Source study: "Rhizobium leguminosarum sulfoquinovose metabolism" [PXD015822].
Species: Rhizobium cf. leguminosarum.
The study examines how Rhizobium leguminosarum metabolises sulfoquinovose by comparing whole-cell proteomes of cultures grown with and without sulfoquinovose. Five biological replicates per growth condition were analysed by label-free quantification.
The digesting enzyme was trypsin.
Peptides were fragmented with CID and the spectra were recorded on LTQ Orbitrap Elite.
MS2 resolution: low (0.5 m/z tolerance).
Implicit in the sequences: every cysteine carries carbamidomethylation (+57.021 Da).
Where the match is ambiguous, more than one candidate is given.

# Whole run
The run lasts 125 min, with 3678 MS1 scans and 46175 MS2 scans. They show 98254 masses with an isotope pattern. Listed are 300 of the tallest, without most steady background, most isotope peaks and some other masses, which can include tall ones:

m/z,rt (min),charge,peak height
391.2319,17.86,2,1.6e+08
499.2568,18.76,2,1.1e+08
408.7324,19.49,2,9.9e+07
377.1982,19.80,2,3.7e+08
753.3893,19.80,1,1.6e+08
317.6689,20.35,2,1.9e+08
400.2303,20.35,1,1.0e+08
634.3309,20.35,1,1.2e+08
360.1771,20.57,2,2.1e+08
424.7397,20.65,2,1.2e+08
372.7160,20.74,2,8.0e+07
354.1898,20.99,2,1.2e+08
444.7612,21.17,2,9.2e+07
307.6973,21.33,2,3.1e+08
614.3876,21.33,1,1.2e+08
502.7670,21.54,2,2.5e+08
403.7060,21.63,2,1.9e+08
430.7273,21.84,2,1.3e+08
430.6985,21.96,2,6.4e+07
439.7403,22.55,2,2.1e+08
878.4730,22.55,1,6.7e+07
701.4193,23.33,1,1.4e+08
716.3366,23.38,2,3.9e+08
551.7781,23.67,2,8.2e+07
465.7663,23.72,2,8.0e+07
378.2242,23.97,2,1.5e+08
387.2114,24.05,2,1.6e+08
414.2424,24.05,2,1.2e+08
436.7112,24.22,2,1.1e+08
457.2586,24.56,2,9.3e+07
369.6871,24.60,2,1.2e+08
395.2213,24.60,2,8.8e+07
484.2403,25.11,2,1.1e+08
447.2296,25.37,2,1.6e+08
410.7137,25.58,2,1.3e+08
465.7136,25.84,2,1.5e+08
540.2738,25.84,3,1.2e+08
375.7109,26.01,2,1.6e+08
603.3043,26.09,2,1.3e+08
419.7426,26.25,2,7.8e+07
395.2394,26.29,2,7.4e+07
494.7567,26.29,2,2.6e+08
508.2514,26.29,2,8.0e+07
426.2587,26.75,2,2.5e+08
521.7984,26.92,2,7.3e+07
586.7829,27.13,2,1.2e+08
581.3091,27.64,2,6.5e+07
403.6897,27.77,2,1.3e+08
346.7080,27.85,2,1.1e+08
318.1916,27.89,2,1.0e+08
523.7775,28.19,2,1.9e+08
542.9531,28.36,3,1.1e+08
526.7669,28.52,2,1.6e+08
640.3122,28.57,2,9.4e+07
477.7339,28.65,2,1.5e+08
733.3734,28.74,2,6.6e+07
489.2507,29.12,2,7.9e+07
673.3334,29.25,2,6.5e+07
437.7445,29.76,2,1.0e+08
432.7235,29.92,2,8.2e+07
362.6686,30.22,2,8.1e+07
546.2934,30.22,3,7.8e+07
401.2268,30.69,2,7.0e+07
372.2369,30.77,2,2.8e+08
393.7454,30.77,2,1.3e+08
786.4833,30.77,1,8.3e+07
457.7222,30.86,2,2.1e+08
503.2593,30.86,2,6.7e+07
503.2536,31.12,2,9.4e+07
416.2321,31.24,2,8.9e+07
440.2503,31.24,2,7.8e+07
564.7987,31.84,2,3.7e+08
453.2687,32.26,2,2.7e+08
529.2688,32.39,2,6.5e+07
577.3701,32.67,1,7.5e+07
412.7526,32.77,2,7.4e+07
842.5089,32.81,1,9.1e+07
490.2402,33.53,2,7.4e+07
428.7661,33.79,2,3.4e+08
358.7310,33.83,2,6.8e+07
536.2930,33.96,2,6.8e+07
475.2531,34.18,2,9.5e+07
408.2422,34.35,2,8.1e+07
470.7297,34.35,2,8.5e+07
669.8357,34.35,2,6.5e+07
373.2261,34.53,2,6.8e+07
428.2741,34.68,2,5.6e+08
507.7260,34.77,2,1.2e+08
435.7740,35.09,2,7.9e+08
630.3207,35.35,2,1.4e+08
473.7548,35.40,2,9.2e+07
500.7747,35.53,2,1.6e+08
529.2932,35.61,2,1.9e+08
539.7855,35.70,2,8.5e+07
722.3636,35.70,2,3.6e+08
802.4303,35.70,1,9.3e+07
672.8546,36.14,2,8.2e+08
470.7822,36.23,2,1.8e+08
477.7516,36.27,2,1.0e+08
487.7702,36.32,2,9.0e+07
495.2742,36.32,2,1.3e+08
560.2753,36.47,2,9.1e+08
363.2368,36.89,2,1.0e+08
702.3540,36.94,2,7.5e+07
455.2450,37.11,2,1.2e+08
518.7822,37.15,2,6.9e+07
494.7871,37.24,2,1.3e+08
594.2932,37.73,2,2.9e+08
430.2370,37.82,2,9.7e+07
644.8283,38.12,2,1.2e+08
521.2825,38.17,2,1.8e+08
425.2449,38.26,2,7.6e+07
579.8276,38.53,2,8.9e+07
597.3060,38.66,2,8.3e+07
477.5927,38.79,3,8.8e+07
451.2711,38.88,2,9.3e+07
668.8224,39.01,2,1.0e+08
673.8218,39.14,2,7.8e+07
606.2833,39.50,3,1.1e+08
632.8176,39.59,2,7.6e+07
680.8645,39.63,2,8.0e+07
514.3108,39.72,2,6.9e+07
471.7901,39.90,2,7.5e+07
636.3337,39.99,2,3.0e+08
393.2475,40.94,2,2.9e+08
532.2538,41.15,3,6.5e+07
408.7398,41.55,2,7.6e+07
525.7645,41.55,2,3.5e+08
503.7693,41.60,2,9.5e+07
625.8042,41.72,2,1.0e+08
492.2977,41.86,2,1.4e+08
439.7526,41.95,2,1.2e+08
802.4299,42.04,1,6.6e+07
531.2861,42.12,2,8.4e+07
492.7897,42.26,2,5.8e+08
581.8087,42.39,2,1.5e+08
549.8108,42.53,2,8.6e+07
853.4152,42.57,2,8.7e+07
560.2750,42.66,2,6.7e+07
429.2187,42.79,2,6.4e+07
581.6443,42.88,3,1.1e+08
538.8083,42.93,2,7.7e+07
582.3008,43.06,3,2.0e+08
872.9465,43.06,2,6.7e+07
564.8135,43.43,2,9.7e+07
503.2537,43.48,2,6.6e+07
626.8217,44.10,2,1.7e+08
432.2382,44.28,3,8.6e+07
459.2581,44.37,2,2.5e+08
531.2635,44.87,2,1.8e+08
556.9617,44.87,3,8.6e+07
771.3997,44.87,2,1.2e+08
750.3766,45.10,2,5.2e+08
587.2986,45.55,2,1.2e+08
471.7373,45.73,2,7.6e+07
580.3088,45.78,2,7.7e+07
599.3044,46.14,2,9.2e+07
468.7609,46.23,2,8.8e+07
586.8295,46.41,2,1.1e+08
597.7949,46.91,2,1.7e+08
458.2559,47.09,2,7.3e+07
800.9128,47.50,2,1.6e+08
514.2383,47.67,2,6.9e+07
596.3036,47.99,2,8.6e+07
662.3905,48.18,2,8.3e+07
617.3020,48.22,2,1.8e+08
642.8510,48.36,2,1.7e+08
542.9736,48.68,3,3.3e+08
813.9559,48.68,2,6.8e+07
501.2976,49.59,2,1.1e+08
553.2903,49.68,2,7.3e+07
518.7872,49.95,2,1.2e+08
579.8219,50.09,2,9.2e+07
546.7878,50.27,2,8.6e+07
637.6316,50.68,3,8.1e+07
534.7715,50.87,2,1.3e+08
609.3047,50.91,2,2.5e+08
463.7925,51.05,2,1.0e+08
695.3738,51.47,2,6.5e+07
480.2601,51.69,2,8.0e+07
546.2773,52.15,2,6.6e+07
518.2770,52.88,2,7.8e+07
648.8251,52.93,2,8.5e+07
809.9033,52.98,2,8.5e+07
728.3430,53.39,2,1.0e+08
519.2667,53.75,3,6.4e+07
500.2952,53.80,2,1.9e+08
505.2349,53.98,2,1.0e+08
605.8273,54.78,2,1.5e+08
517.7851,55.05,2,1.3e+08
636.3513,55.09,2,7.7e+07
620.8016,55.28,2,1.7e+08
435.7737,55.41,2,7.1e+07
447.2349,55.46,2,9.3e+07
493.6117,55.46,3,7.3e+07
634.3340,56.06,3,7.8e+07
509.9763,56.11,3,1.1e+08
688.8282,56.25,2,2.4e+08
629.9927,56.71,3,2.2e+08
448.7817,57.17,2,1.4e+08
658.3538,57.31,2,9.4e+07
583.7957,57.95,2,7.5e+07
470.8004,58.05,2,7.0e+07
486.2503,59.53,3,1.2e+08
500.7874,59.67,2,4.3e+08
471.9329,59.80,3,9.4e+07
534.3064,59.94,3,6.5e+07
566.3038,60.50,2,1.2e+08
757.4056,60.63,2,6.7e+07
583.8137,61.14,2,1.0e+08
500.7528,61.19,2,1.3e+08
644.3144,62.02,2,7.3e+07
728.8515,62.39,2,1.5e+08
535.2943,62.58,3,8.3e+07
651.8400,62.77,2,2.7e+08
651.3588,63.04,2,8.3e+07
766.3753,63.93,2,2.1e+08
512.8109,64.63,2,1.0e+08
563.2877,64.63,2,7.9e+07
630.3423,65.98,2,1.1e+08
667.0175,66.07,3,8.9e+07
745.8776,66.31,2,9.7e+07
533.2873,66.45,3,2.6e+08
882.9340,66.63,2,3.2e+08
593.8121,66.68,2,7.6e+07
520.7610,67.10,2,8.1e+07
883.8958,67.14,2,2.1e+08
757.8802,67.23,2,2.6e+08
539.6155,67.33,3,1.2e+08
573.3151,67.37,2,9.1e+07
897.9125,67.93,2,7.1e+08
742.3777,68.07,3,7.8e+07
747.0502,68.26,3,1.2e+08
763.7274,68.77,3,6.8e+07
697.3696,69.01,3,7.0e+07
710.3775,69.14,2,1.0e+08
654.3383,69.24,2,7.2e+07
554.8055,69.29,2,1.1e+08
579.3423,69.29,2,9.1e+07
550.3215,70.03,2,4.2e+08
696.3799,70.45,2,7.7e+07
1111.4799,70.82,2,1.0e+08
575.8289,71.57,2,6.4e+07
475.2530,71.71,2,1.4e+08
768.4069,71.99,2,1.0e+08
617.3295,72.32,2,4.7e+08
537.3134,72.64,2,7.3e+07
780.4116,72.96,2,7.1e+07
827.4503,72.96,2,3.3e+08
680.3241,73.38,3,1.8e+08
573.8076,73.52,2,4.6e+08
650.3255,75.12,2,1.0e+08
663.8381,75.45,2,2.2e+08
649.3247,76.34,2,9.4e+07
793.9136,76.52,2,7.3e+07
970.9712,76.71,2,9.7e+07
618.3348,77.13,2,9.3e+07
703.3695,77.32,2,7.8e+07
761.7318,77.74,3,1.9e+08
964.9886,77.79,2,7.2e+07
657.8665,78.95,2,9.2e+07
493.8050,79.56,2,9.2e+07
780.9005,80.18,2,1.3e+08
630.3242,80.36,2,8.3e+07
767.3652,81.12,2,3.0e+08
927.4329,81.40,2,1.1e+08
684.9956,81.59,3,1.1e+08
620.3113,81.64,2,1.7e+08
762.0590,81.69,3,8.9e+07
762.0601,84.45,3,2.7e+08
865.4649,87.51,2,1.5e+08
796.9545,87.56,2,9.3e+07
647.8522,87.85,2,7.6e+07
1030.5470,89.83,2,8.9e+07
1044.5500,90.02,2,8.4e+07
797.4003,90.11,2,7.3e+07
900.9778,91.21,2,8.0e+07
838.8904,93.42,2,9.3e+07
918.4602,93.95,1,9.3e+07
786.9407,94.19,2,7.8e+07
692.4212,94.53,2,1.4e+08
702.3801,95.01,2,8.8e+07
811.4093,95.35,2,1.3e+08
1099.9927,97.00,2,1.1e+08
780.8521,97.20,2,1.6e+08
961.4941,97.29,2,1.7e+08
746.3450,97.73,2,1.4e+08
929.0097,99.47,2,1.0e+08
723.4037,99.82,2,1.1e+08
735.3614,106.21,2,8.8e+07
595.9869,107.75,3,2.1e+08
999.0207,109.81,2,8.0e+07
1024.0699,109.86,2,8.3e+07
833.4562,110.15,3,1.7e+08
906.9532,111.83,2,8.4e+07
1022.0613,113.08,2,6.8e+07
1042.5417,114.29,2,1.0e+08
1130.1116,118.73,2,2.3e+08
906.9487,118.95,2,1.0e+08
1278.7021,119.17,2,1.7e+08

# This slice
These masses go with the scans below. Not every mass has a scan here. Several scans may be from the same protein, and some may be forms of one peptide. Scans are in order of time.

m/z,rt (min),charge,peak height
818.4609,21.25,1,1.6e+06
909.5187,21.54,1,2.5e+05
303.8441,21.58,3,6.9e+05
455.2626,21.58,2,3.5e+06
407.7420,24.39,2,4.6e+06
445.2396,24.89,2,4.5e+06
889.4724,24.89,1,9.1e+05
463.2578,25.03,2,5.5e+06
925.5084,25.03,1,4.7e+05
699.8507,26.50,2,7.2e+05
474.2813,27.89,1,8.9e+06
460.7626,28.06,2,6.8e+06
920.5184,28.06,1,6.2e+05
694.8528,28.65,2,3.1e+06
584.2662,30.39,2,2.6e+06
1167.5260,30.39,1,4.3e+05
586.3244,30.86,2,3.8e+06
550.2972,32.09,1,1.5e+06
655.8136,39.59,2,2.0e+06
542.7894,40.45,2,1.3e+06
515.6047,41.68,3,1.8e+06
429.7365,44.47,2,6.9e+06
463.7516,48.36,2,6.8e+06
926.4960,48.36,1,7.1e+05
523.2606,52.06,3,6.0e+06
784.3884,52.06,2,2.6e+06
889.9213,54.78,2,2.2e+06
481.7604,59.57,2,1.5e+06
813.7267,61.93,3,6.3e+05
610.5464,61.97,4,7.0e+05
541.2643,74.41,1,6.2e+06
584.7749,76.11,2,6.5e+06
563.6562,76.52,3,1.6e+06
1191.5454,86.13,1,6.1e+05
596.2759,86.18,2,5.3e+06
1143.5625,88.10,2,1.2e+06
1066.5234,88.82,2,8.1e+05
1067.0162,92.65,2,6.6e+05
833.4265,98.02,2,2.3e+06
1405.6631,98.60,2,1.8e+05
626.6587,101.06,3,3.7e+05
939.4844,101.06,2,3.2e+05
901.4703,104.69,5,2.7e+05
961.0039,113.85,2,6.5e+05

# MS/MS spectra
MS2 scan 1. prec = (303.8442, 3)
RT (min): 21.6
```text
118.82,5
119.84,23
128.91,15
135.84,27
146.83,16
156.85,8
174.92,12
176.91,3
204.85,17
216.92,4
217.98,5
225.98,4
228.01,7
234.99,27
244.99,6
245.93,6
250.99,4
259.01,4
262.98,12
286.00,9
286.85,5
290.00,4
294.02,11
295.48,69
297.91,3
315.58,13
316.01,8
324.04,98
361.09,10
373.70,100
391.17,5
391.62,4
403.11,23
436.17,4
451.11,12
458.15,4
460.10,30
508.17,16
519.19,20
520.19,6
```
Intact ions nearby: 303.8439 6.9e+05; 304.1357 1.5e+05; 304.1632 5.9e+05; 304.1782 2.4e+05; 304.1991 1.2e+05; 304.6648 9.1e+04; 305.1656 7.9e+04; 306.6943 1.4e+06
Ions assigned:
m/z 146.83: y1
m/z 294.02: y2
m/z 519.19: y4
m/z 324.04: y5++
m/z 373.70: y6++
m/z 262.98: b2
m/z 391.17: b3
m/z 128.91: y1-H2O
m/z 234.99: a2
m/z 119.84: imm F
m/z 520.19: y4 iso1
First choice: YVKPQFK
How sure: 90%
From: L,D-transpeptidase (ELI03_02455, A0A4Q8XVP8, Rhizobium leguminosarum)

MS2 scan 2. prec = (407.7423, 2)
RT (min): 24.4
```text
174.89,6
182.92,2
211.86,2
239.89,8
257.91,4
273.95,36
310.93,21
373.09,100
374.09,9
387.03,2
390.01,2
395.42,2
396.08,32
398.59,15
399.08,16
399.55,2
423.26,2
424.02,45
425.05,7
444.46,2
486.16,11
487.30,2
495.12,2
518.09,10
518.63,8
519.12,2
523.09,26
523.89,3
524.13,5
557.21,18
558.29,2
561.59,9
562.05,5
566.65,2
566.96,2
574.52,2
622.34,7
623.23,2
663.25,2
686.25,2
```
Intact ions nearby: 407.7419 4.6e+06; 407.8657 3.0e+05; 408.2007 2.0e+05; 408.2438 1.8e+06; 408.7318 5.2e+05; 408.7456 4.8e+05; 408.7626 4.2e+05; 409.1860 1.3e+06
Ions assigned:
m/z 174.89: y1
m/z 273.95: y2
m/z 373.09: y3
m/z 486.16: y4
m/z 557.21: y5
m/z 257.91: b2
m/z 239.89: b2-H2O
m/z 310.93: b3-H2O
m/z 424.02: b4-H2O
m/z 523.09: b5-H2O
m/z 622.34: b6-H2O
m/z 398.59: parent-H2O++
m/z 374.09: y3 iso1
m/z 487.30: y4 iso1
m/z 558.29: y5 iso1
First choice: EQAIVVR
How sure: 80%
From: Protein HflC (A4U53_29525, A0A179BHJ8, Rhizobium leguminosarum), if the peptide is right

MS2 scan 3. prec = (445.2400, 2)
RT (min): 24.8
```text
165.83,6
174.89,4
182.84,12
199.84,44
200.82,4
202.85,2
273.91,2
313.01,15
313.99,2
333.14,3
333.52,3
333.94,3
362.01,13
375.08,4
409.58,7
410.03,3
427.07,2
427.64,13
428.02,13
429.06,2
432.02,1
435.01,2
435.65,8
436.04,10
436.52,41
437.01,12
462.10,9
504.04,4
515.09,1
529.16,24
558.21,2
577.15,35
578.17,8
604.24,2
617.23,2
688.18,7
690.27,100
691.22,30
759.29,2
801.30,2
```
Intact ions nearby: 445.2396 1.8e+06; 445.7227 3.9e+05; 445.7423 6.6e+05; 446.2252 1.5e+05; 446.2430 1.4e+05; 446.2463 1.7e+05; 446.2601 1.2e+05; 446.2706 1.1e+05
Ions assigned:
m/z 174.89: y1
m/z 375.08: y3
m/z 462.10: y4
m/z 577.15: y5
m/z 690.27: y6
m/z 409.58: y7++
m/z 199.84: b2
m/z 313.01: b3
m/z 428.02: b4
m/z 515.09: b5
m/z 182.84: b2-NH3
m/z 410.03: b4-H2O
m/z 436.52: parent-H2O++
m/z 429.06: b4 iso1
m/z 578.17: y5 iso1
m/z 691.22: y6 iso1
First choice: AQLDSSLR
How sure: 99%
From: Protein HflC (A4U53_29525, A0A179BHJ8, Rhizobium leguminosarum)

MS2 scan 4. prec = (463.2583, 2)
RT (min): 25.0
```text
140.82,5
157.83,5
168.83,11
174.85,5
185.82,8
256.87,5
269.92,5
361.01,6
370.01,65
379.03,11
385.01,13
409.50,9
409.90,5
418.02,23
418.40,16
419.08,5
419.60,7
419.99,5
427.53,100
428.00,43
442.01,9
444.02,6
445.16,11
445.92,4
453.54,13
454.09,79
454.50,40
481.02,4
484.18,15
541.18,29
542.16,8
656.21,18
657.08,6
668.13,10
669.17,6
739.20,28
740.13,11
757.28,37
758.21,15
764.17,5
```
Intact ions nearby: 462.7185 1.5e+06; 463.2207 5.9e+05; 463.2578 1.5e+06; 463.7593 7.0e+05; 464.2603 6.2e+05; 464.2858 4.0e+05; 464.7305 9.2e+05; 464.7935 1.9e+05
Ions assigned:
m/z 174.85: y1
m/z 484.18: y4
m/z 541.18: y5
m/z 656.21: y6
m/z 757.28: y7
m/z 379.03: y7++
m/z 427.53: y8++
m/z 168.83: b2
m/z 269.92: b3
m/z 385.01: b4
m/z 442.01: b5
m/z 739.20: y7-H2O
m/z 140.82: a2
m/z 454.09: parent-H2O++
m/z 542.16: y5 iso1
m/z 657.08: y6 iso1
m/z 740.13: y7-H2O iso1
m/z 758.21: y7 iso1
First choice: APTDGPVIR
How sure: 99%
From: Cystathionine beta-lyase (A4A59_03450, A0A154IDP0, Rhizobium leguminosarum)

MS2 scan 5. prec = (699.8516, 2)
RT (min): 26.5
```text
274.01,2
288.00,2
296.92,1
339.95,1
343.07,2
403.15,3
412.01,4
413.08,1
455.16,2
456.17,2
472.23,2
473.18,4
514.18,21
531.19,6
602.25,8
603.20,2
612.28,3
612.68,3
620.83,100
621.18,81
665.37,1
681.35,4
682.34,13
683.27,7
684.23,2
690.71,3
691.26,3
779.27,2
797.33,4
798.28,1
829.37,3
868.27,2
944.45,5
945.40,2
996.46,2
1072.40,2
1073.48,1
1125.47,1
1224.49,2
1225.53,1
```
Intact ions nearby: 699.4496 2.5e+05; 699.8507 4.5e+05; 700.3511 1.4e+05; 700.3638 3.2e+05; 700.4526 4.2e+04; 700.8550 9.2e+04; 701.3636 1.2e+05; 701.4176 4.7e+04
Ions assigned:
m/z 403.15: y3
m/z 531.19: y4
m/z 602.25: y5
m/z 829.37: y7
m/z 944.45: y8
m/z 473.18: y8++
m/z 1072.40: y9
m/z 620.83: y11++
m/z 455.16: b5
m/z 797.33: b8
m/z 996.46: b10
m/z 1224.49: b12
m/z 514.18: y4-NH3
m/z 681.35: b7-NH3
m/z 779.27: b8-H2O
m/z 690.71: parent-H2O++
m/z 603.20: y5 iso1
m/z 798.28: b8 iso1
m/z 945.40: y8 iso1
m/z 1073.48: y9 iso1
m/z 1225.53: b12 iso1
First choice: SAPAQDQVAQEVR
How sure: 99%
From: Cytochrome bd-I ubiquinol oxidase subunit CydA (ELI03_32055, A0A4Q8XQK2, Rhizobium leguminosarum)

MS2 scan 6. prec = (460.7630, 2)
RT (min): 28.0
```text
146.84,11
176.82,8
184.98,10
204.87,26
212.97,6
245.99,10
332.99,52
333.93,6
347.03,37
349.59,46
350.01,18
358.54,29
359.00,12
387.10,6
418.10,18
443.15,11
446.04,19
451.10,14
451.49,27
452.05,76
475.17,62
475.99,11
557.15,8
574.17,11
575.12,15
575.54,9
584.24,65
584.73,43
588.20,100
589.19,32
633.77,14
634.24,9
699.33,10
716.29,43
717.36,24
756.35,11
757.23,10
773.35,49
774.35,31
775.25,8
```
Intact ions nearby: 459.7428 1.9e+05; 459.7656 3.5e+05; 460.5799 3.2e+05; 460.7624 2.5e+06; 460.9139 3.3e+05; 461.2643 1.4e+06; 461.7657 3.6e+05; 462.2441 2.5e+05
Ions assigned:
m/z 146.84: y1
m/z 245.99: y2
m/z 347.03: y3
m/z 475.17: y4
m/z 588.20: y5
m/z 716.29: y6
m/z 358.54: y6++
m/z 773.35: y7
m/z 387.10: y7++
m/z 204.87: b2
m/z 332.99: b3
m/z 446.04: b4
m/z 574.17: b5
m/z 557.15: b5-NH3
m/z 176.82: a2
m/z 418.10: a4
m/z 756.35: b7-H2O or y7-NH3
m/z 452.05: parent-H2O++
m/z 475.99: y4 iso1
m/z 589.19: y5 iso1
m/z 717.36: y6 iso1
First choice: FGQIQTVK
How sure: 99%
From: Protein HflC (A4U53_29525, A0A179BHJ8, Rhizobium leguminosarum)

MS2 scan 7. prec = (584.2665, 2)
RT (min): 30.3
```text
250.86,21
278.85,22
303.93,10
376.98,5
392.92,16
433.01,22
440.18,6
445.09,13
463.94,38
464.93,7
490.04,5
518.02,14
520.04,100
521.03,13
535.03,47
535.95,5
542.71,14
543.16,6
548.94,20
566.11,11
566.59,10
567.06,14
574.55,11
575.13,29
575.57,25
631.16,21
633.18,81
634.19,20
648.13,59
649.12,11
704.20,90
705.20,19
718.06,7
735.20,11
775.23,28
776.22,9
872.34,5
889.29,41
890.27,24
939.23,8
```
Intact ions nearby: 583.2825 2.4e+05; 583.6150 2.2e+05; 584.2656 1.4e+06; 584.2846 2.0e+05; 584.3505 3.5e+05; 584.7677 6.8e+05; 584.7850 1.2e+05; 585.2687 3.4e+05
Ions assigned:
m/z 303.93: y2
m/z 433.01: y3
m/z 520.04: y4
m/z 633.18: y5
m/z 704.20: y6
m/z 775.23: y7
m/z 889.29: y8
m/z 445.09: y8++
m/z 278.85: b2
m/z 392.92: b3
m/z 463.94: b4
m/z 535.03: b5
m/z 648.13: b6
m/z 735.20: b7
m/z 872.34: y8-NH3
m/z 518.02: b5-NH3
m/z 631.16: b6-NH3
m/z 718.06: b7-NH3
m/z 250.86: a2
m/z 575.13: parent-H2O++
m/z 464.93: b4 iso1
m/z 521.03: y4 iso1
m/z 535.95: b5 iso1
m/z 634.19: y5 iso1
m/z 649.12: b6 iso1
m/z 705.20: y6 iso1
m/z 776.22: y7 iso1
m/z 890.27: y8 iso1
First choice: DYNAALSEER
How sure: 99%
From: Protein HflC (A4U53_29525, A0A179BHJ8, Rhizobium leguminosarum)

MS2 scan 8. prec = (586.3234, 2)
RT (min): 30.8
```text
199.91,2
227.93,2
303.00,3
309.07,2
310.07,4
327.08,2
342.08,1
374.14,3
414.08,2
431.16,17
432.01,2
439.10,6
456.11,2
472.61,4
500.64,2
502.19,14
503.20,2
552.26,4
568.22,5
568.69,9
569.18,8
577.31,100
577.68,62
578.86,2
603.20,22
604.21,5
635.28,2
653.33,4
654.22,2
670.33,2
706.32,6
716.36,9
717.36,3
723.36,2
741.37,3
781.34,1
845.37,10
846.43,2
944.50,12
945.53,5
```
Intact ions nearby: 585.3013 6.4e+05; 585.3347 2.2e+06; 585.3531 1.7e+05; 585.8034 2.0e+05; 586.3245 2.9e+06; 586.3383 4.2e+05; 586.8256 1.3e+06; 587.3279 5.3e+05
Ions assigned:
m/z 303.00: y2
m/z 374.14: y3
m/z 431.16: y4
m/z 502.19: y5
m/z 603.20: y6
m/z 716.36: y7
m/z 845.37: y8
m/z 944.50: y9
m/z 472.61: y9++
m/z 227.93: b2
m/z 456.11: b4
m/z 569.18: b5
m/z 670.33: b6
m/z 741.37: b7
m/z 310.07: b3-NH3
m/z 439.10: b4-NH3
m/z 552.26: b5-NH3
m/z 653.33: b6-NH3
m/z 723.36: b7-H2O
m/z 781.34: b8-NH3
m/z 577.31: parent-H2O++
m/z 432.01: y4 iso1
m/z 503.20: y5 iso1
m/z 604.21: y6 iso1
m/z 654.22: b6-NH3 iso1
m/z 717.36: y7 iso1
m/z 846.43: y8 iso1
m/z 945.53: y9 iso1
First choice: QVVELTAGAQR
How sure: 99%
From: Protein HflC (A4U53_29525, A0A179BHJ8, Rhizobium leguminosarum)

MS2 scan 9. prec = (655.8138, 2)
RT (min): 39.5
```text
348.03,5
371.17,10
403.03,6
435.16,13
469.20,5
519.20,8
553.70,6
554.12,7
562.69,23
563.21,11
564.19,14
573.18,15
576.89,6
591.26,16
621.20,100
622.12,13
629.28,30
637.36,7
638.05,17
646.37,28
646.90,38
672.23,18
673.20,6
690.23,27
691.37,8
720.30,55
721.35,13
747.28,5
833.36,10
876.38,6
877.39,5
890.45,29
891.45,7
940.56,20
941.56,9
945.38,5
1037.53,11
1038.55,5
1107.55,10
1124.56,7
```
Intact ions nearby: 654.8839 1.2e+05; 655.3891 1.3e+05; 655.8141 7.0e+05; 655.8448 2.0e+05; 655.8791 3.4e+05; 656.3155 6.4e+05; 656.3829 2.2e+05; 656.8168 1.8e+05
Ions assigned:
m/z 348.03: y4
m/z 435.16: y5
m/z 564.19: y6
m/z 621.20: y7
m/z 720.30: y8
m/z 833.36: y9
m/z 890.45: y10
m/z 1037.53: y11
m/z 519.20: y11++
m/z 1124.56: y12
m/z 562.69: y12++
m/z 591.26: b6
m/z 690.23: b7
m/z 747.28: b8
m/z 876.38: b9
m/z 553.70: y12-H2O++
m/z 403.03: b4-H2O
m/z 573.18: b6-H2O
m/z 672.23: b7-H2O
m/z 945.38: b10-H2O
m/z 563.21: a6
m/z 1107.55: b12 or y12-NH3
m/z 646.90: parent-H2O++
m/z 622.12: y7 iso1
m/z 673.20: b7-H2O iso1
m/z 691.37: b7 iso1
m/z 721.35: y8 iso1
m/z 891.45: y10 iso1
m/z 1038.55: y11 iso1
First choice: GESFGLVGESGSGK
How sure: 99%
From: Glutathione import ATP-binding protein GsiA (BMW22_22490, A0A1L3ZEG7, Rhizobium leguminosarum)

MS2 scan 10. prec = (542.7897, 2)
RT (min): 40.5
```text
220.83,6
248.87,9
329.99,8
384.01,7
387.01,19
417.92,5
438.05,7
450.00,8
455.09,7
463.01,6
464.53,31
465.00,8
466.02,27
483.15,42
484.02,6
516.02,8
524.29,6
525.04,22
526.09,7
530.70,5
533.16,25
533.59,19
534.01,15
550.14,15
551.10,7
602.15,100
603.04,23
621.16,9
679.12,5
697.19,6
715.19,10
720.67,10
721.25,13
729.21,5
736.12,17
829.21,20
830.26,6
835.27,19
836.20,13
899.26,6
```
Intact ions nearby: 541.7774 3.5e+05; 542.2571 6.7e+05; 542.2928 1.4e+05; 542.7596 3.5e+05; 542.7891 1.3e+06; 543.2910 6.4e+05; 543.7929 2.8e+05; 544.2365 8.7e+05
Ions assigned: no assignments
First choice: unassigned

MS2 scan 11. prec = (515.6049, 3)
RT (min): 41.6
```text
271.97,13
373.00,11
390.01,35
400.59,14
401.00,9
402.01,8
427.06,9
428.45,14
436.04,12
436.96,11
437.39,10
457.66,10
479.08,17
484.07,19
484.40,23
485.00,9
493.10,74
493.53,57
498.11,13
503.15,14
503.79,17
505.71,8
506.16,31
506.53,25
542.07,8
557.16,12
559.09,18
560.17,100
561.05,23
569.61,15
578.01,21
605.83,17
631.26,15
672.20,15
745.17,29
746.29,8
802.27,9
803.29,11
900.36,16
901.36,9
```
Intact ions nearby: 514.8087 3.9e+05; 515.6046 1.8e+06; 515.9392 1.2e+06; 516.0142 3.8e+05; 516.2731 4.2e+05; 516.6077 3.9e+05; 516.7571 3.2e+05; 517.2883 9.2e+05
Ions assigned:
m/z 390.01: y3
m/z 503.15: y4
m/z 560.17: y5
m/z 631.26: y6
m/z 745.17: y7
m/z 437.39: y8++
m/z 559.09: b5
m/z 672.20: b6
m/z 400.59: b7++
m/z 457.66: b8++
m/z 493.10: b9++
m/z 484.07: b9-H2O++
m/z 373.00: y3-NH3 or y7++
m/z 542.07: b5-NH3 or y5-H2O
m/z 561.05: y5 iso1
m/z 746.29: y7 iso1
First choice: DKDSLLQNAGINTR
How sure: 99%
From: Cystathionine beta-lyase (A4A59_03450, A0A154IDP0, Rhizobium leguminosarum)

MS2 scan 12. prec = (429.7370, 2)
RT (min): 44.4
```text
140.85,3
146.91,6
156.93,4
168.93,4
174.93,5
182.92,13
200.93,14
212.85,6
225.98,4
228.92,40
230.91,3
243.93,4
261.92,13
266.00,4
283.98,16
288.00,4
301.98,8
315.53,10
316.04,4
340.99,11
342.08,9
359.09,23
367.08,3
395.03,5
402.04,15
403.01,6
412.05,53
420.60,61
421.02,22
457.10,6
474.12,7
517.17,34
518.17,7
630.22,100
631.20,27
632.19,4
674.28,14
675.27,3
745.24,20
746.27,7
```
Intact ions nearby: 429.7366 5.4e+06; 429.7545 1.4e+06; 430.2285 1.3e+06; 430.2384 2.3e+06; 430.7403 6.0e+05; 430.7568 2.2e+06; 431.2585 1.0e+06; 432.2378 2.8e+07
Ions assigned:
m/z 174.93: y1
m/z 288.00: y2
m/z 402.04: y3
m/z 517.17: y4
m/z 630.22: y5
m/z 315.53: y5++
m/z 745.24: y6
m/z 228.92: b2
m/z 342.08: b3
m/z 457.10: b4
m/z 156.93: y1-H2O
m/z 200.93: a2
m/z 420.60: parent-H2O++
m/z 518.17: y4 iso1
m/z 631.20: y5 iso1
m/z 746.27: y6 iso1
First choice: LDLDNIR
How sure: 99%
From: Protein HflC (A4U53_29525, A0A179BHJ8, Rhizobium leguminosarum)

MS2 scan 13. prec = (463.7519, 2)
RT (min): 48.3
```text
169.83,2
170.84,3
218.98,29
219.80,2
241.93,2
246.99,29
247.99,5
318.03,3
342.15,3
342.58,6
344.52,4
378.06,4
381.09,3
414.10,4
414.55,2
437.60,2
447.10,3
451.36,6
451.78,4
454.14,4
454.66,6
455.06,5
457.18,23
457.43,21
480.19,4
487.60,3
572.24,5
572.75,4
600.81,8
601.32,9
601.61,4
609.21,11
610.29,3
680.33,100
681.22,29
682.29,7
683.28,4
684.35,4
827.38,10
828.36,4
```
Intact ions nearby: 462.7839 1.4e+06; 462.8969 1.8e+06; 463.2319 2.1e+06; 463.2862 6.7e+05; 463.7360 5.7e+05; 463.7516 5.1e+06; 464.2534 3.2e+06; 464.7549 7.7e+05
Ions assigned:
m/z 381.09: y3
m/z 480.19: y4
m/z 609.21: y5
m/z 680.33: y6
m/z 827.38: y7
m/z 414.10: y7++
m/z 246.99: b2
m/z 318.03: b3
m/z 447.10: b4
m/z 218.98: a2
m/z 454.66: parent-H2O++
m/z 610.29: y5 iso1
m/z 681.22: y6 iso1
m/z 828.36: y7 iso1
First choice: VFAEVFSK
How sure: 99%
From: Protein HflC (A4U53_29525, A0A179BHJ8, Rhizobium leguminosarum)

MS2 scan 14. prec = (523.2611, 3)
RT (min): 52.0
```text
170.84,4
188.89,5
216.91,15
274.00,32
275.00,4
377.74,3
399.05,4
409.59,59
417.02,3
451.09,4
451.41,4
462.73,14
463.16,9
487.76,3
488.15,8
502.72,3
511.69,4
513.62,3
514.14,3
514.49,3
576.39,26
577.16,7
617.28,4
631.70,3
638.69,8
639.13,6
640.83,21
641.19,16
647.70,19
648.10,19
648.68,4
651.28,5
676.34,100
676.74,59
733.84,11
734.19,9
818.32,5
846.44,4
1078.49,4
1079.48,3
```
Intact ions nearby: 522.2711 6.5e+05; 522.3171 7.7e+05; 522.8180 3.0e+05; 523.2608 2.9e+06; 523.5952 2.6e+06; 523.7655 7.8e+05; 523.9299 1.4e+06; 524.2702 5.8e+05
Ions assigned:
m/z 274.00: y2
m/z 617.28: y5
m/z 377.74: y6++
m/z 462.73: y8++
m/z 576.39: y10++
m/z 640.83: y11++
m/z 676.34: y12++
m/z 451.41: y12+++
m/z 733.84: y13++
m/z 216.91: b2
m/z 417.02: b4
m/z 648.10: b12++
m/z 514.14: b5-NH3
m/z 638.69: b12-H2O++
First choice: TDAENLGLHIDDVR
How sure: 99%
From: Protein HflC (A4U53_29525, A0A179BHJ8, Rhizobium leguminosarum)

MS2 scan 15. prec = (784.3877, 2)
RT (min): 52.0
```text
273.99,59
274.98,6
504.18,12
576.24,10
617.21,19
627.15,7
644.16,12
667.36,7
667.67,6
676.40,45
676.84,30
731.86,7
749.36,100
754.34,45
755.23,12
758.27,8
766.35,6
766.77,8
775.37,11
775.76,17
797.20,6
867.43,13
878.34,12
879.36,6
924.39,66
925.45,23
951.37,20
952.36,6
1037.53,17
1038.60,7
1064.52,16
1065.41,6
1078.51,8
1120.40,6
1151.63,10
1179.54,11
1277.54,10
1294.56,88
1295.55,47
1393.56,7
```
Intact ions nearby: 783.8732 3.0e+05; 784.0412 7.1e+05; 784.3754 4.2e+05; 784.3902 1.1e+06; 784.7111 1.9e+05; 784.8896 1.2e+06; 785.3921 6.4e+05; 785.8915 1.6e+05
The same neutral mass as scan 14, at another charge and at about the same time. The peaks in common include that scan's y2, y5, y10++ and y12++.
Ions assigned:
m/z 273.99: y2
m/z 504.18: y4
m/z 617.21: y5
m/z 754.34: y6
m/z 867.43: y7
m/z 924.39: y8
m/z 1037.53: y9
m/z 1151.63: y10
m/z 576.24: y10++
m/z 676.40: y12++
m/z 644.16: b6
m/z 951.37: b9
m/z 1064.52: b10
m/z 1179.54: b11
m/z 1294.56: b12
m/z 1393.56: b13
m/z 667.36: y12-H2O++
m/z 627.15: b6-NH3
m/z 797.20: b8-NH3
m/z 1277.54: b12-NH3
m/z 775.37: parent-H2O++
m/z 755.23: y6 iso1
m/z 925.45: y8 iso1
m/z 952.36: b9 iso1
m/z 1038.60: y9 iso1
m/z 1065.41: b10 iso1
m/z 1295.55: b12 iso1
First choice: TDAENLGLHIDDVR
How sure: 99%
From: Protein HflC (A4U53_29525, A0A179BHJ8, Rhizobium leguminosarum)

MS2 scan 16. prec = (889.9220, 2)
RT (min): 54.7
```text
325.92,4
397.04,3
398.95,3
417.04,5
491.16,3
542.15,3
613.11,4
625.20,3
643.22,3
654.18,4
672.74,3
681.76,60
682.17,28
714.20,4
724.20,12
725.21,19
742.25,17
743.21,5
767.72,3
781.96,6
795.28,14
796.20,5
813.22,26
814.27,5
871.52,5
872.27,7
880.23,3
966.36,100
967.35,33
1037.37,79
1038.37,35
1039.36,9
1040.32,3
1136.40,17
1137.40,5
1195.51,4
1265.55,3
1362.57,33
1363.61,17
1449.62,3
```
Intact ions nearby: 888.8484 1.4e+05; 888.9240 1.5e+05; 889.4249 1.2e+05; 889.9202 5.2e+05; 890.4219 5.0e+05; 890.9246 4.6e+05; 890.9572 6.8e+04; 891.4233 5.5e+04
Ions assigned:
m/z 491.16: y4
m/z 654.18: y5
m/z 966.36: y8
m/z 1037.37: y9
m/z 1136.40: y10
m/z 1265.55: y11
m/z 1362.57: y12
m/z 681.76: y12++
m/z 1449.62: y13
m/z 781.96: y14++
m/z 417.04: b4
m/z 643.22: b6
m/z 742.25: b7
m/z 813.22: b8
m/z 672.74: y12-H2O++
m/z 398.95: b4-H2O
m/z 625.20: b6-H2O
m/z 724.20: b7-H2O
m/z 795.28: b8-H2O
m/z 714.20: a7
m/z 725.21: y13++ or b7-NH3
m/z 743.21: b7 iso1
m/z 796.20: b8-H2O iso1
m/z 814.27: b8 iso1
m/z 967.35: y8 iso1
m/z 1038.37: y9 iso1
m/z 1137.40: y10 iso1
m/z 1363.61: y12 iso1
First choice: TDLSPEVAPNTYNAMR
How sure: 99%
From: Protein HflC (A4U53_29525, A0A179BHJ8, Rhizobium leguminosarum)

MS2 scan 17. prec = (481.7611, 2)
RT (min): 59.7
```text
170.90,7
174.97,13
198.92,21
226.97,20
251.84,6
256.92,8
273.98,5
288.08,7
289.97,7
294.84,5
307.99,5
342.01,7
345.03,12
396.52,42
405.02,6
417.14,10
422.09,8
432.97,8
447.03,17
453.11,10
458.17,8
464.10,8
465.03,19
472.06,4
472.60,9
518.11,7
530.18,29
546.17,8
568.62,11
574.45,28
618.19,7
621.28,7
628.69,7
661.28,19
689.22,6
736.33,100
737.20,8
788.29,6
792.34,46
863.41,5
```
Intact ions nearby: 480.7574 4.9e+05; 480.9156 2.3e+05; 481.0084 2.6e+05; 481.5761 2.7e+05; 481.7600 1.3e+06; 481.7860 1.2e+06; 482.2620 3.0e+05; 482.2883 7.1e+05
Ions assigned:
m/z 174.97: y1
m/z 288.08: y2
m/z 417.14: y3
m/z 530.18: y4
m/z 661.28: y5
m/z 792.34: y6
m/z 396.52: y6++
m/z 863.41: y7
m/z 170.90: b2
m/z 432.97: b4
m/z 546.17: b5
m/z 788.29: b7
m/z 273.98: a3
m/z 405.02: a4
m/z 518.11: a5
m/z 472.60: parent-H2O++
First choice: VAMMLEIR
How sure: 99%
From: Protein HflC (A4U53_29525, A0A179BHJ8, Rhizobium leguminosarum)

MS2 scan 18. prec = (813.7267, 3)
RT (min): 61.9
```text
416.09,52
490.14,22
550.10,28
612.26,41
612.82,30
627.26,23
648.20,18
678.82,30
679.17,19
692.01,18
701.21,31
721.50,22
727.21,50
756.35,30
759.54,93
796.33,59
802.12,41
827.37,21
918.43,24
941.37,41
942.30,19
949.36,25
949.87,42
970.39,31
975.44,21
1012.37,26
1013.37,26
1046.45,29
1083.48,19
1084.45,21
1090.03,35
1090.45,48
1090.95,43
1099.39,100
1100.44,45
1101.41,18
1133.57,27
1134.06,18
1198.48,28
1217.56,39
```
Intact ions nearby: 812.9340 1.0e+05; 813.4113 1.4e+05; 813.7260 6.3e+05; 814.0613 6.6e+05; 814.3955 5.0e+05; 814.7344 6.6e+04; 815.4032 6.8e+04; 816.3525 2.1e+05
Ions assigned:
m/z 490.14: y3
m/z 627.26: y4
m/z 756.35: y5
m/z 827.37: y6
m/z 941.37: y7
m/z 1012.37: y8
m/z 1099.39: y9
m/z 550.10: y9++
m/z 1198.48: y10
m/z 678.82: y12++
m/z 949.87: y17++
m/z 1046.45: y19++
m/z 1090.45: y20++
m/z 727.21: y20+++
m/z 759.54: y21+++
m/z 970.39: b9
m/z 1083.48: b10
m/z 975.44: b19++
m/z 612.26: b12-H2O++
m/z 942.30: y7 iso1
m/z 1100.44: y9 iso1
First choice: YPSGHSDILLGTVSANAEHWER
How sure: 99%
From: Cystathionine beta-lyase (A4A59_03450, A0A154IDP0, Rhizobium leguminosarum)

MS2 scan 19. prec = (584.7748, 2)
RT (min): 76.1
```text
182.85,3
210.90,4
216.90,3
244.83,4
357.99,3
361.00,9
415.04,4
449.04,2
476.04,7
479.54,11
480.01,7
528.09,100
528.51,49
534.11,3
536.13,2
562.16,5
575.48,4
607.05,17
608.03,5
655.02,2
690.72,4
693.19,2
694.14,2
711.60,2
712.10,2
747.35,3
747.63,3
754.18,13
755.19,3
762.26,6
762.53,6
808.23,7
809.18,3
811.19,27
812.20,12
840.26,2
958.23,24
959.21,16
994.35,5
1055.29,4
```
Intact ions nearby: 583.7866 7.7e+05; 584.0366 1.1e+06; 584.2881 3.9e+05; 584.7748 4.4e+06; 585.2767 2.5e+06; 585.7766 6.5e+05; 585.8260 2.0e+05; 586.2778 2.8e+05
Ions assigned:
m/z 361.00: y3
m/z 476.04: y4
m/z 607.05: y5
m/z 754.18: y6
m/z 811.19: y7
m/z 958.23: y8
m/z 479.54: y8++
m/z 1055.29: y9
m/z 528.09: y9++
m/z 210.90: b2
m/z 357.99: b3
m/z 415.04: b4
m/z 562.16: b5
m/z 693.19: b6
m/z 808.23: b7
m/z 994.35: b9
m/z 534.11: a5
m/z 608.03: y5 iso1
m/z 755.19: y6 iso1
m/z 809.18: b7 iso1
m/z 812.20: y7 iso1
m/z 959.21: y8 iso1
First choice: LPFGFMDADR
How sure: 99%
From: Protein HflC (A4U53_29525, A0A179BHJ8, Rhizobium leguminosarum)

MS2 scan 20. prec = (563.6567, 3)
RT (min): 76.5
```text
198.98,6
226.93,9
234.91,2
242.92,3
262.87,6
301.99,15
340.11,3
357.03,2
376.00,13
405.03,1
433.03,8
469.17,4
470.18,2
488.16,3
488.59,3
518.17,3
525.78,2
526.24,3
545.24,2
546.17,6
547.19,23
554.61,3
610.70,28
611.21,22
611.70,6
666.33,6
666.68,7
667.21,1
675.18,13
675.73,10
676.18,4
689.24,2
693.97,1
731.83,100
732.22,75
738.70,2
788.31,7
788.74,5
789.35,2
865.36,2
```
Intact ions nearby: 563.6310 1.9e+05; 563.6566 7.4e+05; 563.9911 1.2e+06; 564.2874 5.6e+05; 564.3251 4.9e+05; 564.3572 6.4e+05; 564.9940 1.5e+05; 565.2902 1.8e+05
Ions assigned:
m/z 689.24: y7
m/z 610.70: y12++
m/z 675.18: y13++
m/z 731.83: y14++
m/z 788.31: y15++
m/z 226.93: b2
m/z 340.11: b3
m/z 469.17: b4
m/z 376.00: b7++
m/z 198.98: a2
First choice: LLLEPLAIHGIADGEK
How sure: 90%
From: Glutathione import ATP-binding protein GsiA (BMW22_22490, A0A1L3ZEG7, Rhizobium leguminosarum)

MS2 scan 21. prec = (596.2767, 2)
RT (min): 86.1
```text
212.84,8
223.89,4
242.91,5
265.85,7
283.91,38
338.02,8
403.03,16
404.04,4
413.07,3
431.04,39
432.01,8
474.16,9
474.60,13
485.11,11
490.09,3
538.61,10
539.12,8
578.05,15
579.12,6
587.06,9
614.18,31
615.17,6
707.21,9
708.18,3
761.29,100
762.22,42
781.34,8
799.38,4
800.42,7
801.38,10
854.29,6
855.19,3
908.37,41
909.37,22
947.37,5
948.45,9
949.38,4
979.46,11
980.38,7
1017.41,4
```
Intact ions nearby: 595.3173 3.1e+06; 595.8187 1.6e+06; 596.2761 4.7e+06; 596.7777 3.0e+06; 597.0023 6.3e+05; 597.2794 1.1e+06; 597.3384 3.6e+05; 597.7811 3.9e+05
Ions assigned:
m/z 338.02: y2
m/z 485.11: y3
m/z 614.18: y4
m/z 761.29: y5
m/z 908.37: y6
m/z 979.46: y7
m/z 490.09: y7++
m/z 538.61: y8++
m/z 212.84: b2
m/z 283.91: b3
m/z 431.04: b4
m/z 578.05: b5
m/z 707.21: b6
m/z 854.29: b7
m/z 1017.41: b8
m/z 265.85: b3-H2O
m/z 413.07: b4-H2O
m/z 403.03: a4
m/z 587.06: parent-H2O++
m/z 432.01: b4 iso1
m/z 579.12: b5 iso1
m/z 615.17: y4 iso1
m/z 708.18: b6 iso1
m/z 762.22: y5 iso1
m/z 855.19: b7 iso1
m/z 909.37: y6 iso1
m/z 980.38: y7 iso1
First choice: DPAFFEFYR
How sure: 99%
From: Protein HflC (A4U53_29525, A0A179BHJ8, Rhizobium leguminosarum)

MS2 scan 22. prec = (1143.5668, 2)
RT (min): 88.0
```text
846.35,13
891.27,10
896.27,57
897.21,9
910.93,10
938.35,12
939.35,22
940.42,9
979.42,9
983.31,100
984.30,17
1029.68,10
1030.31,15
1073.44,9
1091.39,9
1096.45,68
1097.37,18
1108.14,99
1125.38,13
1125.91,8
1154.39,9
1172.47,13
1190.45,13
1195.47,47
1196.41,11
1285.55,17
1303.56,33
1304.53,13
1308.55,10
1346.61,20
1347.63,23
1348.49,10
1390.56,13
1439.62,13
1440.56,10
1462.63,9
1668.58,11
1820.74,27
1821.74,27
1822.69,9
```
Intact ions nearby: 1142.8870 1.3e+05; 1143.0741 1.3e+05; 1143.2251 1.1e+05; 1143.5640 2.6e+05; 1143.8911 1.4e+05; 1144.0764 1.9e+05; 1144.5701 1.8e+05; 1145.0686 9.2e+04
Ions assigned:
m/z 896.27: y7
m/z 983.31: y8
m/z 1096.45: y9
m/z 1195.47: y10
m/z 1308.55: y11
m/z 1091.39: b11
m/z 1190.45: b12
m/z 1303.56: b13
m/z 1390.56: b14
m/z 1073.44: b11-H2O
m/z 1172.47: b12-H2O
m/z 1285.55: b13-H2O
m/z 897.21: y7 iso1
m/z 984.30: y8 iso1
m/z 1097.37: y9 iso1
m/z 1196.41: y10 iso1
m/z 1304.53: b13 iso1
First choice: SSALSSQDTTLVLSPNSEFFR
How sure: 90%
From: Protein HflC (A4U53_29525, A0A179BHJ8, Rhizobium leguminosarum)

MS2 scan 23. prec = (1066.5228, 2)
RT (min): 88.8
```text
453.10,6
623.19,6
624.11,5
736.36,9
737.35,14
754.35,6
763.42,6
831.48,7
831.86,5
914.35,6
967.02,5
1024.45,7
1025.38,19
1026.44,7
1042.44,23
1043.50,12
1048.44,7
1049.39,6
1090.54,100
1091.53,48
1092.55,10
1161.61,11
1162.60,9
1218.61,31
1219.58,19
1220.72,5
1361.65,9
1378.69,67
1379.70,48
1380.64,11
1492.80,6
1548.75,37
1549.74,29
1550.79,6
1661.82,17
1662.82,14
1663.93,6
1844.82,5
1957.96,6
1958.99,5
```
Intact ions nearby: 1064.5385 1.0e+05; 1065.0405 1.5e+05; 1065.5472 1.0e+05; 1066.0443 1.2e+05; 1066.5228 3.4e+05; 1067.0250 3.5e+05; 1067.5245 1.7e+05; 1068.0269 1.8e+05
Ions assigned:
m/z 763.42: y6
m/z 1090.54: y9
m/z 1161.61: y10
m/z 1218.61: y11
m/z 1378.69: y12
m/z 1548.75: y14
m/z 1661.82: y15
m/z 831.48: y15++
m/z 754.35: b8
m/z 914.35: b9
m/z 1042.44: b11
m/z 1844.82: b18
m/z 1957.96: b19
m/z 1361.65: y12-NH3
m/z 453.10: b5-H2O
m/z 623.19: b7-H2O
m/z 736.36: b8-H2O
m/z 737.35: b8-NH3
m/z 1024.45: b11-H2O
m/z 1025.38: b11-NH3
m/z 1026.44: b11-NH3 iso1
m/z 1043.50: b11 iso1
m/z 1091.53: y9 iso1
m/z 1162.60: y10 iso1
m/z 1219.58: y11 iso1
m/z 1379.70: y12 iso1
m/z 1549.74: y14 iso1
m/z 1662.82: y15 iso1
m/z 1958.99: b19 iso1
First choice: EANGVLGICGAPDDAYQILR
How sure: 90%
From: Cystathionine beta-lyase (A4A59_03450, A0A154IDP0, Rhizobium leguminosarum)

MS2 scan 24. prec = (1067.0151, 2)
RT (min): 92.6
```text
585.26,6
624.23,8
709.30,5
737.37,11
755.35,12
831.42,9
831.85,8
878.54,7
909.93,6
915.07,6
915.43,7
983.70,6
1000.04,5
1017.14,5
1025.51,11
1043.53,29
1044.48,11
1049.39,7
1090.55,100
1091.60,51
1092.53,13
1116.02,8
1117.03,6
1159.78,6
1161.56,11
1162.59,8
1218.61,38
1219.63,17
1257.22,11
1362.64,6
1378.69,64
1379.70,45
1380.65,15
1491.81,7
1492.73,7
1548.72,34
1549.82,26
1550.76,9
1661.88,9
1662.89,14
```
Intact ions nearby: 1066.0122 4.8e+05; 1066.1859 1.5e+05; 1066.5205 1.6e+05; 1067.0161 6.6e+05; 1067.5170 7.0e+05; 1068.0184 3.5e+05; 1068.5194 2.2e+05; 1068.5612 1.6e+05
Against scan 23, this peptide measures about 0.98 Da heavier. The peaks in common include scan 23's y9, y10, y11, y12, y14, y15 and y15++.
Ions assigned:
m/z 878.54: y7
m/z 1090.55: y9
m/z 1161.56: y10
m/z 1218.61: y11
m/z 1378.69: y12
m/z 1491.81: y13
m/z 1548.72: y14
m/z 1661.88: y15
m/z 831.42: y15++
m/z 909.93: y17++
m/z 585.26: b6
m/z 755.35: b8
m/z 915.43: b9
m/z 1043.53: b11
m/z 624.23: b7-H2O
m/z 737.37: b8-H2O
m/z 1025.51: b11-H2O
m/z 1044.48: b11 iso1
m/z 1091.60: y9 iso1
m/z 1162.59: y10 iso1
m/z 1219.63: y11 iso1
m/z 1379.70: y12 iso1
m/z 1492.73: y13 iso1
m/z 1549.82: y14 iso1
First choice: EAN[+0.9840]GVLGICGAPDDAYQILR
How sure: 70%
From: Cystathionine beta-lyase (A4A59_03450, A0A154IDP0, Rhizobium leguminosarum), if the peptide is right

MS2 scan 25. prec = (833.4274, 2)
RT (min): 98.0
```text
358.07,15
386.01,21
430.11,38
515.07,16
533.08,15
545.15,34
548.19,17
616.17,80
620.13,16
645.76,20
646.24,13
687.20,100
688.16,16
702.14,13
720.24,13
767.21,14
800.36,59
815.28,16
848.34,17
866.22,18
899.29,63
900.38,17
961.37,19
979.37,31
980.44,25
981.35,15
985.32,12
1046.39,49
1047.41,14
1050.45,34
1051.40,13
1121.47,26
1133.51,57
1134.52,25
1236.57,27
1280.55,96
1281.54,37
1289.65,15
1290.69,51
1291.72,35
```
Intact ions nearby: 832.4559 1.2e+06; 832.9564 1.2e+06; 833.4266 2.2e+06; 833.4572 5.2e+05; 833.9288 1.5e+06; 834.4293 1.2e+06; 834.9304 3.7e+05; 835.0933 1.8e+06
Ions assigned:
m/z 430.11: y4
m/z 545.15: y5
m/z 616.17: y6
m/z 687.20: y7
m/z 800.36: y8
m/z 899.29: y9
m/z 1046.39: y10
m/z 1133.51: y11
m/z 1280.55: y12
m/z 386.01: b5
m/z 533.08: b6
m/z 620.13: b7
m/z 767.21: b8
m/z 866.22: b9
m/z 979.37: b10
m/z 1050.45: b11
m/z 1121.47: b12
m/z 1236.57: b13
m/z 515.07: b6-H2O
m/z 848.34: b9-H2O
m/z 961.37: b10-H2O
m/z 358.07: a5
m/z 688.16: y7 iso1
m/z 900.38: y9 iso1
m/z 980.44: b10 iso1
m/z 1047.41: y10 iso1
m/z 1051.40: b11 iso1
m/z 1134.52: y11 iso1
m/z 1281.54: y12 iso1
First choice: GASGIFSFVLAADGPEK
How sure: 99%
From: Cystathionine beta-lyase (A4A59_03450, A0A154IDP0, Rhizobium leguminosarum)

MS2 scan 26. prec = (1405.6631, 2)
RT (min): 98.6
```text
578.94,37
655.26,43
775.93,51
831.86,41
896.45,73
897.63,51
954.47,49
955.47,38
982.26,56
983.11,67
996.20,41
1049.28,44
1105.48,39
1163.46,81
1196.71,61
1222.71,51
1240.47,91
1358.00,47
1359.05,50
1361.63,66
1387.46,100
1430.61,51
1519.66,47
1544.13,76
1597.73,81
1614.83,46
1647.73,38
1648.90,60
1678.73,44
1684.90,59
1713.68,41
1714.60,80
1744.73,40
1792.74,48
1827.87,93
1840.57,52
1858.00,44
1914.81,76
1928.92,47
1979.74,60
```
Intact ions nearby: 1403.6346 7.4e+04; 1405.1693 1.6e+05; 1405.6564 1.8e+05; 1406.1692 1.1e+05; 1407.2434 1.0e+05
Ions assigned: no assignments
First choice: unidentified

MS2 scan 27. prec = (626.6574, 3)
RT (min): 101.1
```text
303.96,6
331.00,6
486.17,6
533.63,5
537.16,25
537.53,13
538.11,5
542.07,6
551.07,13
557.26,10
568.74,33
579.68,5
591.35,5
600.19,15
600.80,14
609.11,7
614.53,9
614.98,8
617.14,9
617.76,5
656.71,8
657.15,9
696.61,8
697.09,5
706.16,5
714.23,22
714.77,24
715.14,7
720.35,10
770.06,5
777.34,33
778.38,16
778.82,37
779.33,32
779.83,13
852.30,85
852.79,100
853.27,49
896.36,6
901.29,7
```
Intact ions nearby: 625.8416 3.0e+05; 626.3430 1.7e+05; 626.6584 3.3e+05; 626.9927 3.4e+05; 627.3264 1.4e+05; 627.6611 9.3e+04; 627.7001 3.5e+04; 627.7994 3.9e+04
Ions assigned:
m/z 486.17: y4
m/z 557.26: y5
m/z 720.35: y6
m/z 777.34: y7
m/z 600.19: y11++
m/z 657.15: y12++
m/z 714.77: y13++
m/z 778.82: y14++
m/z 852.79: y15++
m/z 568.74: y15+++
m/z 551.07: b10++
m/z 579.68: b11++
m/z 696.61: b13++
m/z 303.96: b3-H2O
m/z 778.38: y7 iso1
First choice: SSFEDLGHDLGYALLLK
How sure: 99%
From: Cytochrome bd-I ubiquinol oxidase subunit CydA (ELI03_32055, A0A4Q8XQK2, Rhizobium leguminosarum)

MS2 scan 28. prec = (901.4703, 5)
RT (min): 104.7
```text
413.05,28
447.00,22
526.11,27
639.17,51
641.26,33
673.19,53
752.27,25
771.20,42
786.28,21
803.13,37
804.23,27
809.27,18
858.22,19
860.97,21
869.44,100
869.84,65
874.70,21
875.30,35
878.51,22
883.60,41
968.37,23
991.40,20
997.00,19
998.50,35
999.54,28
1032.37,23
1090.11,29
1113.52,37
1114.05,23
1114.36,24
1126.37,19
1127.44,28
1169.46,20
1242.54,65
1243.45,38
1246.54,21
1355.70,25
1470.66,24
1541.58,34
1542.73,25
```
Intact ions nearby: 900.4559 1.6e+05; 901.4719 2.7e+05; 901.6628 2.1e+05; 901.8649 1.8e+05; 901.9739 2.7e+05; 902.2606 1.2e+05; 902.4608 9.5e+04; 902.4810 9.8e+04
Ions assigned: no assignments
First choice: none found

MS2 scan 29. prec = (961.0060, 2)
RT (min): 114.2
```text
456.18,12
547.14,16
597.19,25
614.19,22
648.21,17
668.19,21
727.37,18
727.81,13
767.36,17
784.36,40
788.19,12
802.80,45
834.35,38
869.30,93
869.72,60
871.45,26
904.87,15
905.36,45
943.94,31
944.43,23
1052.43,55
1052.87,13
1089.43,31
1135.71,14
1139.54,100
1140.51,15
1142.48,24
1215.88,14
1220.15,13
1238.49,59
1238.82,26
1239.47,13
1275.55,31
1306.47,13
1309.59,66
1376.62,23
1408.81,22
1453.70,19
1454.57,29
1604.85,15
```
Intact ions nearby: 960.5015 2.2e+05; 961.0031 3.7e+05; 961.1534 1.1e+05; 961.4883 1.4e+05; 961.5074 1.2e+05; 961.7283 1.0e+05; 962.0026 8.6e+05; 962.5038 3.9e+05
Ions assigned: no assignments
First choice: no confident match

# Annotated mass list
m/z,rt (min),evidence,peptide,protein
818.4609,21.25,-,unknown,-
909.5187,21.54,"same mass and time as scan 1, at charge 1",YVKPQFK,"L,D-transpeptidase (A0A4Q8XVP8)"
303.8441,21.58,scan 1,YVKPQFK,"L,D-transpeptidase (A0A4Q8XVP8)"
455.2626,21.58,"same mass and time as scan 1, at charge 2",YVKPQFK,"L,D-transpeptidase (A0A4Q8XVP8)"
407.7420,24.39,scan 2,EQAIVVR (uncertain),"Protein HflC (A0A179BHJ8), if the peptide is right"
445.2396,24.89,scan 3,AQLDSSLR,Protein HflC (A0A179BHJ8)
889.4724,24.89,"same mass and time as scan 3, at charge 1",AQLDSSLR,Protein HflC (A0A179BHJ8)
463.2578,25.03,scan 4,APTDGPVIR,Cystathionine beta-lyase (A0A154IDP0)
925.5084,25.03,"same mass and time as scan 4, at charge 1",APTDGPVIR,Cystathionine beta-lyase (A0A154IDP0)
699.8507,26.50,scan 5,SAPAQDQVAQEVR,Cytochrome bd-I ubiquinol oxidase subunit CydA (A0A4Q8XQK2)
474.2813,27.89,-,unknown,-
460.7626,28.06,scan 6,FGQIQTVK,Protein HflC (A0A179BHJ8)
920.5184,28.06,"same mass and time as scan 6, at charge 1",FGQIQTVK,Protein HflC (A0A179BHJ8)
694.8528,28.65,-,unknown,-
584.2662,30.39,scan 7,DYNAALSEER,Protein HflC (A0A179BHJ8)
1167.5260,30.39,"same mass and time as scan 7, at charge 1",DYNAALSEER,Protein HflC (A0A179BHJ8)
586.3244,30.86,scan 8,QVVELTAGAQR,Protein HflC (A0A179BHJ8)
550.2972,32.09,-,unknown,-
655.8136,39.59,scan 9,GESFGLVGESGSGK,Glutathione import ATP-binding protein GsiA (A0A1L3ZEG7)
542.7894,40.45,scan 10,unknown,-
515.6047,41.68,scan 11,DKDSLLQNAGINTR,Cystathionine beta-lyase (A0A154IDP0)
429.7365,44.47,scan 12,LDLDNIR,Protein HflC (A0A179BHJ8)
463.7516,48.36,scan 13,VFAEVFSK,Protein HflC (A0A179BHJ8)
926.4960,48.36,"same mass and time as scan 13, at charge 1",VFAEVFSK,Protein HflC (A0A179BHJ8)
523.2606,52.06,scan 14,TDAENLGLHIDDVR,Protein HflC (A0A179BHJ8)
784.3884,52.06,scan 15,TDAENLGLHIDDVR,Protein HflC (A0A179BHJ8)
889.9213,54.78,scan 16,TDLSPEVAPNTYNAMR,Protein HflC (A0A179BHJ8)
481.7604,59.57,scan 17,VAMMLEIR,Protein HflC (A0A179BHJ8)
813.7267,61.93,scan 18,YPSGHSDILLGTVSANAEHWER,Cystathionine beta-lyase (A0A154IDP0)
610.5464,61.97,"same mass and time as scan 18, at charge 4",YPSGHSDILLGTVSANAEHWER,Cystathionine beta-lyase (A0A154IDP0)
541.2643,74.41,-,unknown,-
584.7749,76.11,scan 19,LPFGFMDADR,Protein HflC (A0A179BHJ8)
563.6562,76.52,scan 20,LLLEPLAIHGIADGEK,Glutathione import ATP-binding protein GsiA (A0A1L3ZEG7)
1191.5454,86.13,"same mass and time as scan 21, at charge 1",DPAFFEFYR,Protein HflC (A0A179BHJ8)
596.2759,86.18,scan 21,DPAFFEFYR,Protein HflC (A0A179BHJ8)
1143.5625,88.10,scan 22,SSALSSQDTTLVLSPNSEFFR,Protein HflC (A0A179BHJ8)
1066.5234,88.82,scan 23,EANGVLGICGAPDDAYQILR,Cystathionine beta-lyase (A0A154IDP0)
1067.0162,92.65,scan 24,EAN[+0.9840]GVLGICGAPDDAYQILR (uncertain),"Cystathionine beta-lyase (A0A154IDP0), if the peptide is right"
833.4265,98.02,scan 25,GASGIFSFVLAADGPEK,Cystathionine beta-lyase (A0A154IDP0)
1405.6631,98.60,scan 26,unknown,-
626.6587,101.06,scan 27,SSFEDLGHDLGYALLLK,Cytochrome bd-I ubiquinol oxidase subunit CydA (A0A4Q8XQK2)
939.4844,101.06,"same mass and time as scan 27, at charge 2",SSFEDLGHDLGYALLLK,Cytochrome bd-I ubiquinol oxidase subunit CydA (A0A4Q8XQK2)
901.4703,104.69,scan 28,unknown,-
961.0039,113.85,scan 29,unknown,-

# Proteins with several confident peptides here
- Scans 3, 6, 7, 8, 12, 13, 14, 15, 16, 17, 19, 21 and 22: 12 peptides of Protein HflC (A4U53_29525, A0A179BHJ8, Rhizobium leguminosarum). These scans cover residues 38-45, 54-63, 74-80, 122-129, 136-153, 158-171, 175-190, 218-228, 244-260 and 266-286 of its 322 residues. Scan 2 may belong here too.
- Scans 4, 11, 18, 23 and 25: 5 peptides of Cystathionine beta-lyase (A4A59_03450, A0A154IDP0, Rhizobium leguminosarum). These scans cover residues 3-16, 211-232, 235-254, 306-322 and 363-371 of its 396 residues. Scan 24 may belong here too.
- Scans 5 and 27: 2 peptides of Cytochrome bd-I ubiquinol oxidase subunit CydA (ELI03_32055, A0A4Q8XQK2, Rhizobium leguminosarum). These scans cover residues 334-363 of its 526 residues.
- Scans 9 and 20: 2 peptides of Glutathione import ATP-binding protein GsiA (BMW22_22490, A0A1L3ZEG7, Rhizobium leguminosarum). These scans cover residues 30-43 and 101-116 of its 249 residues.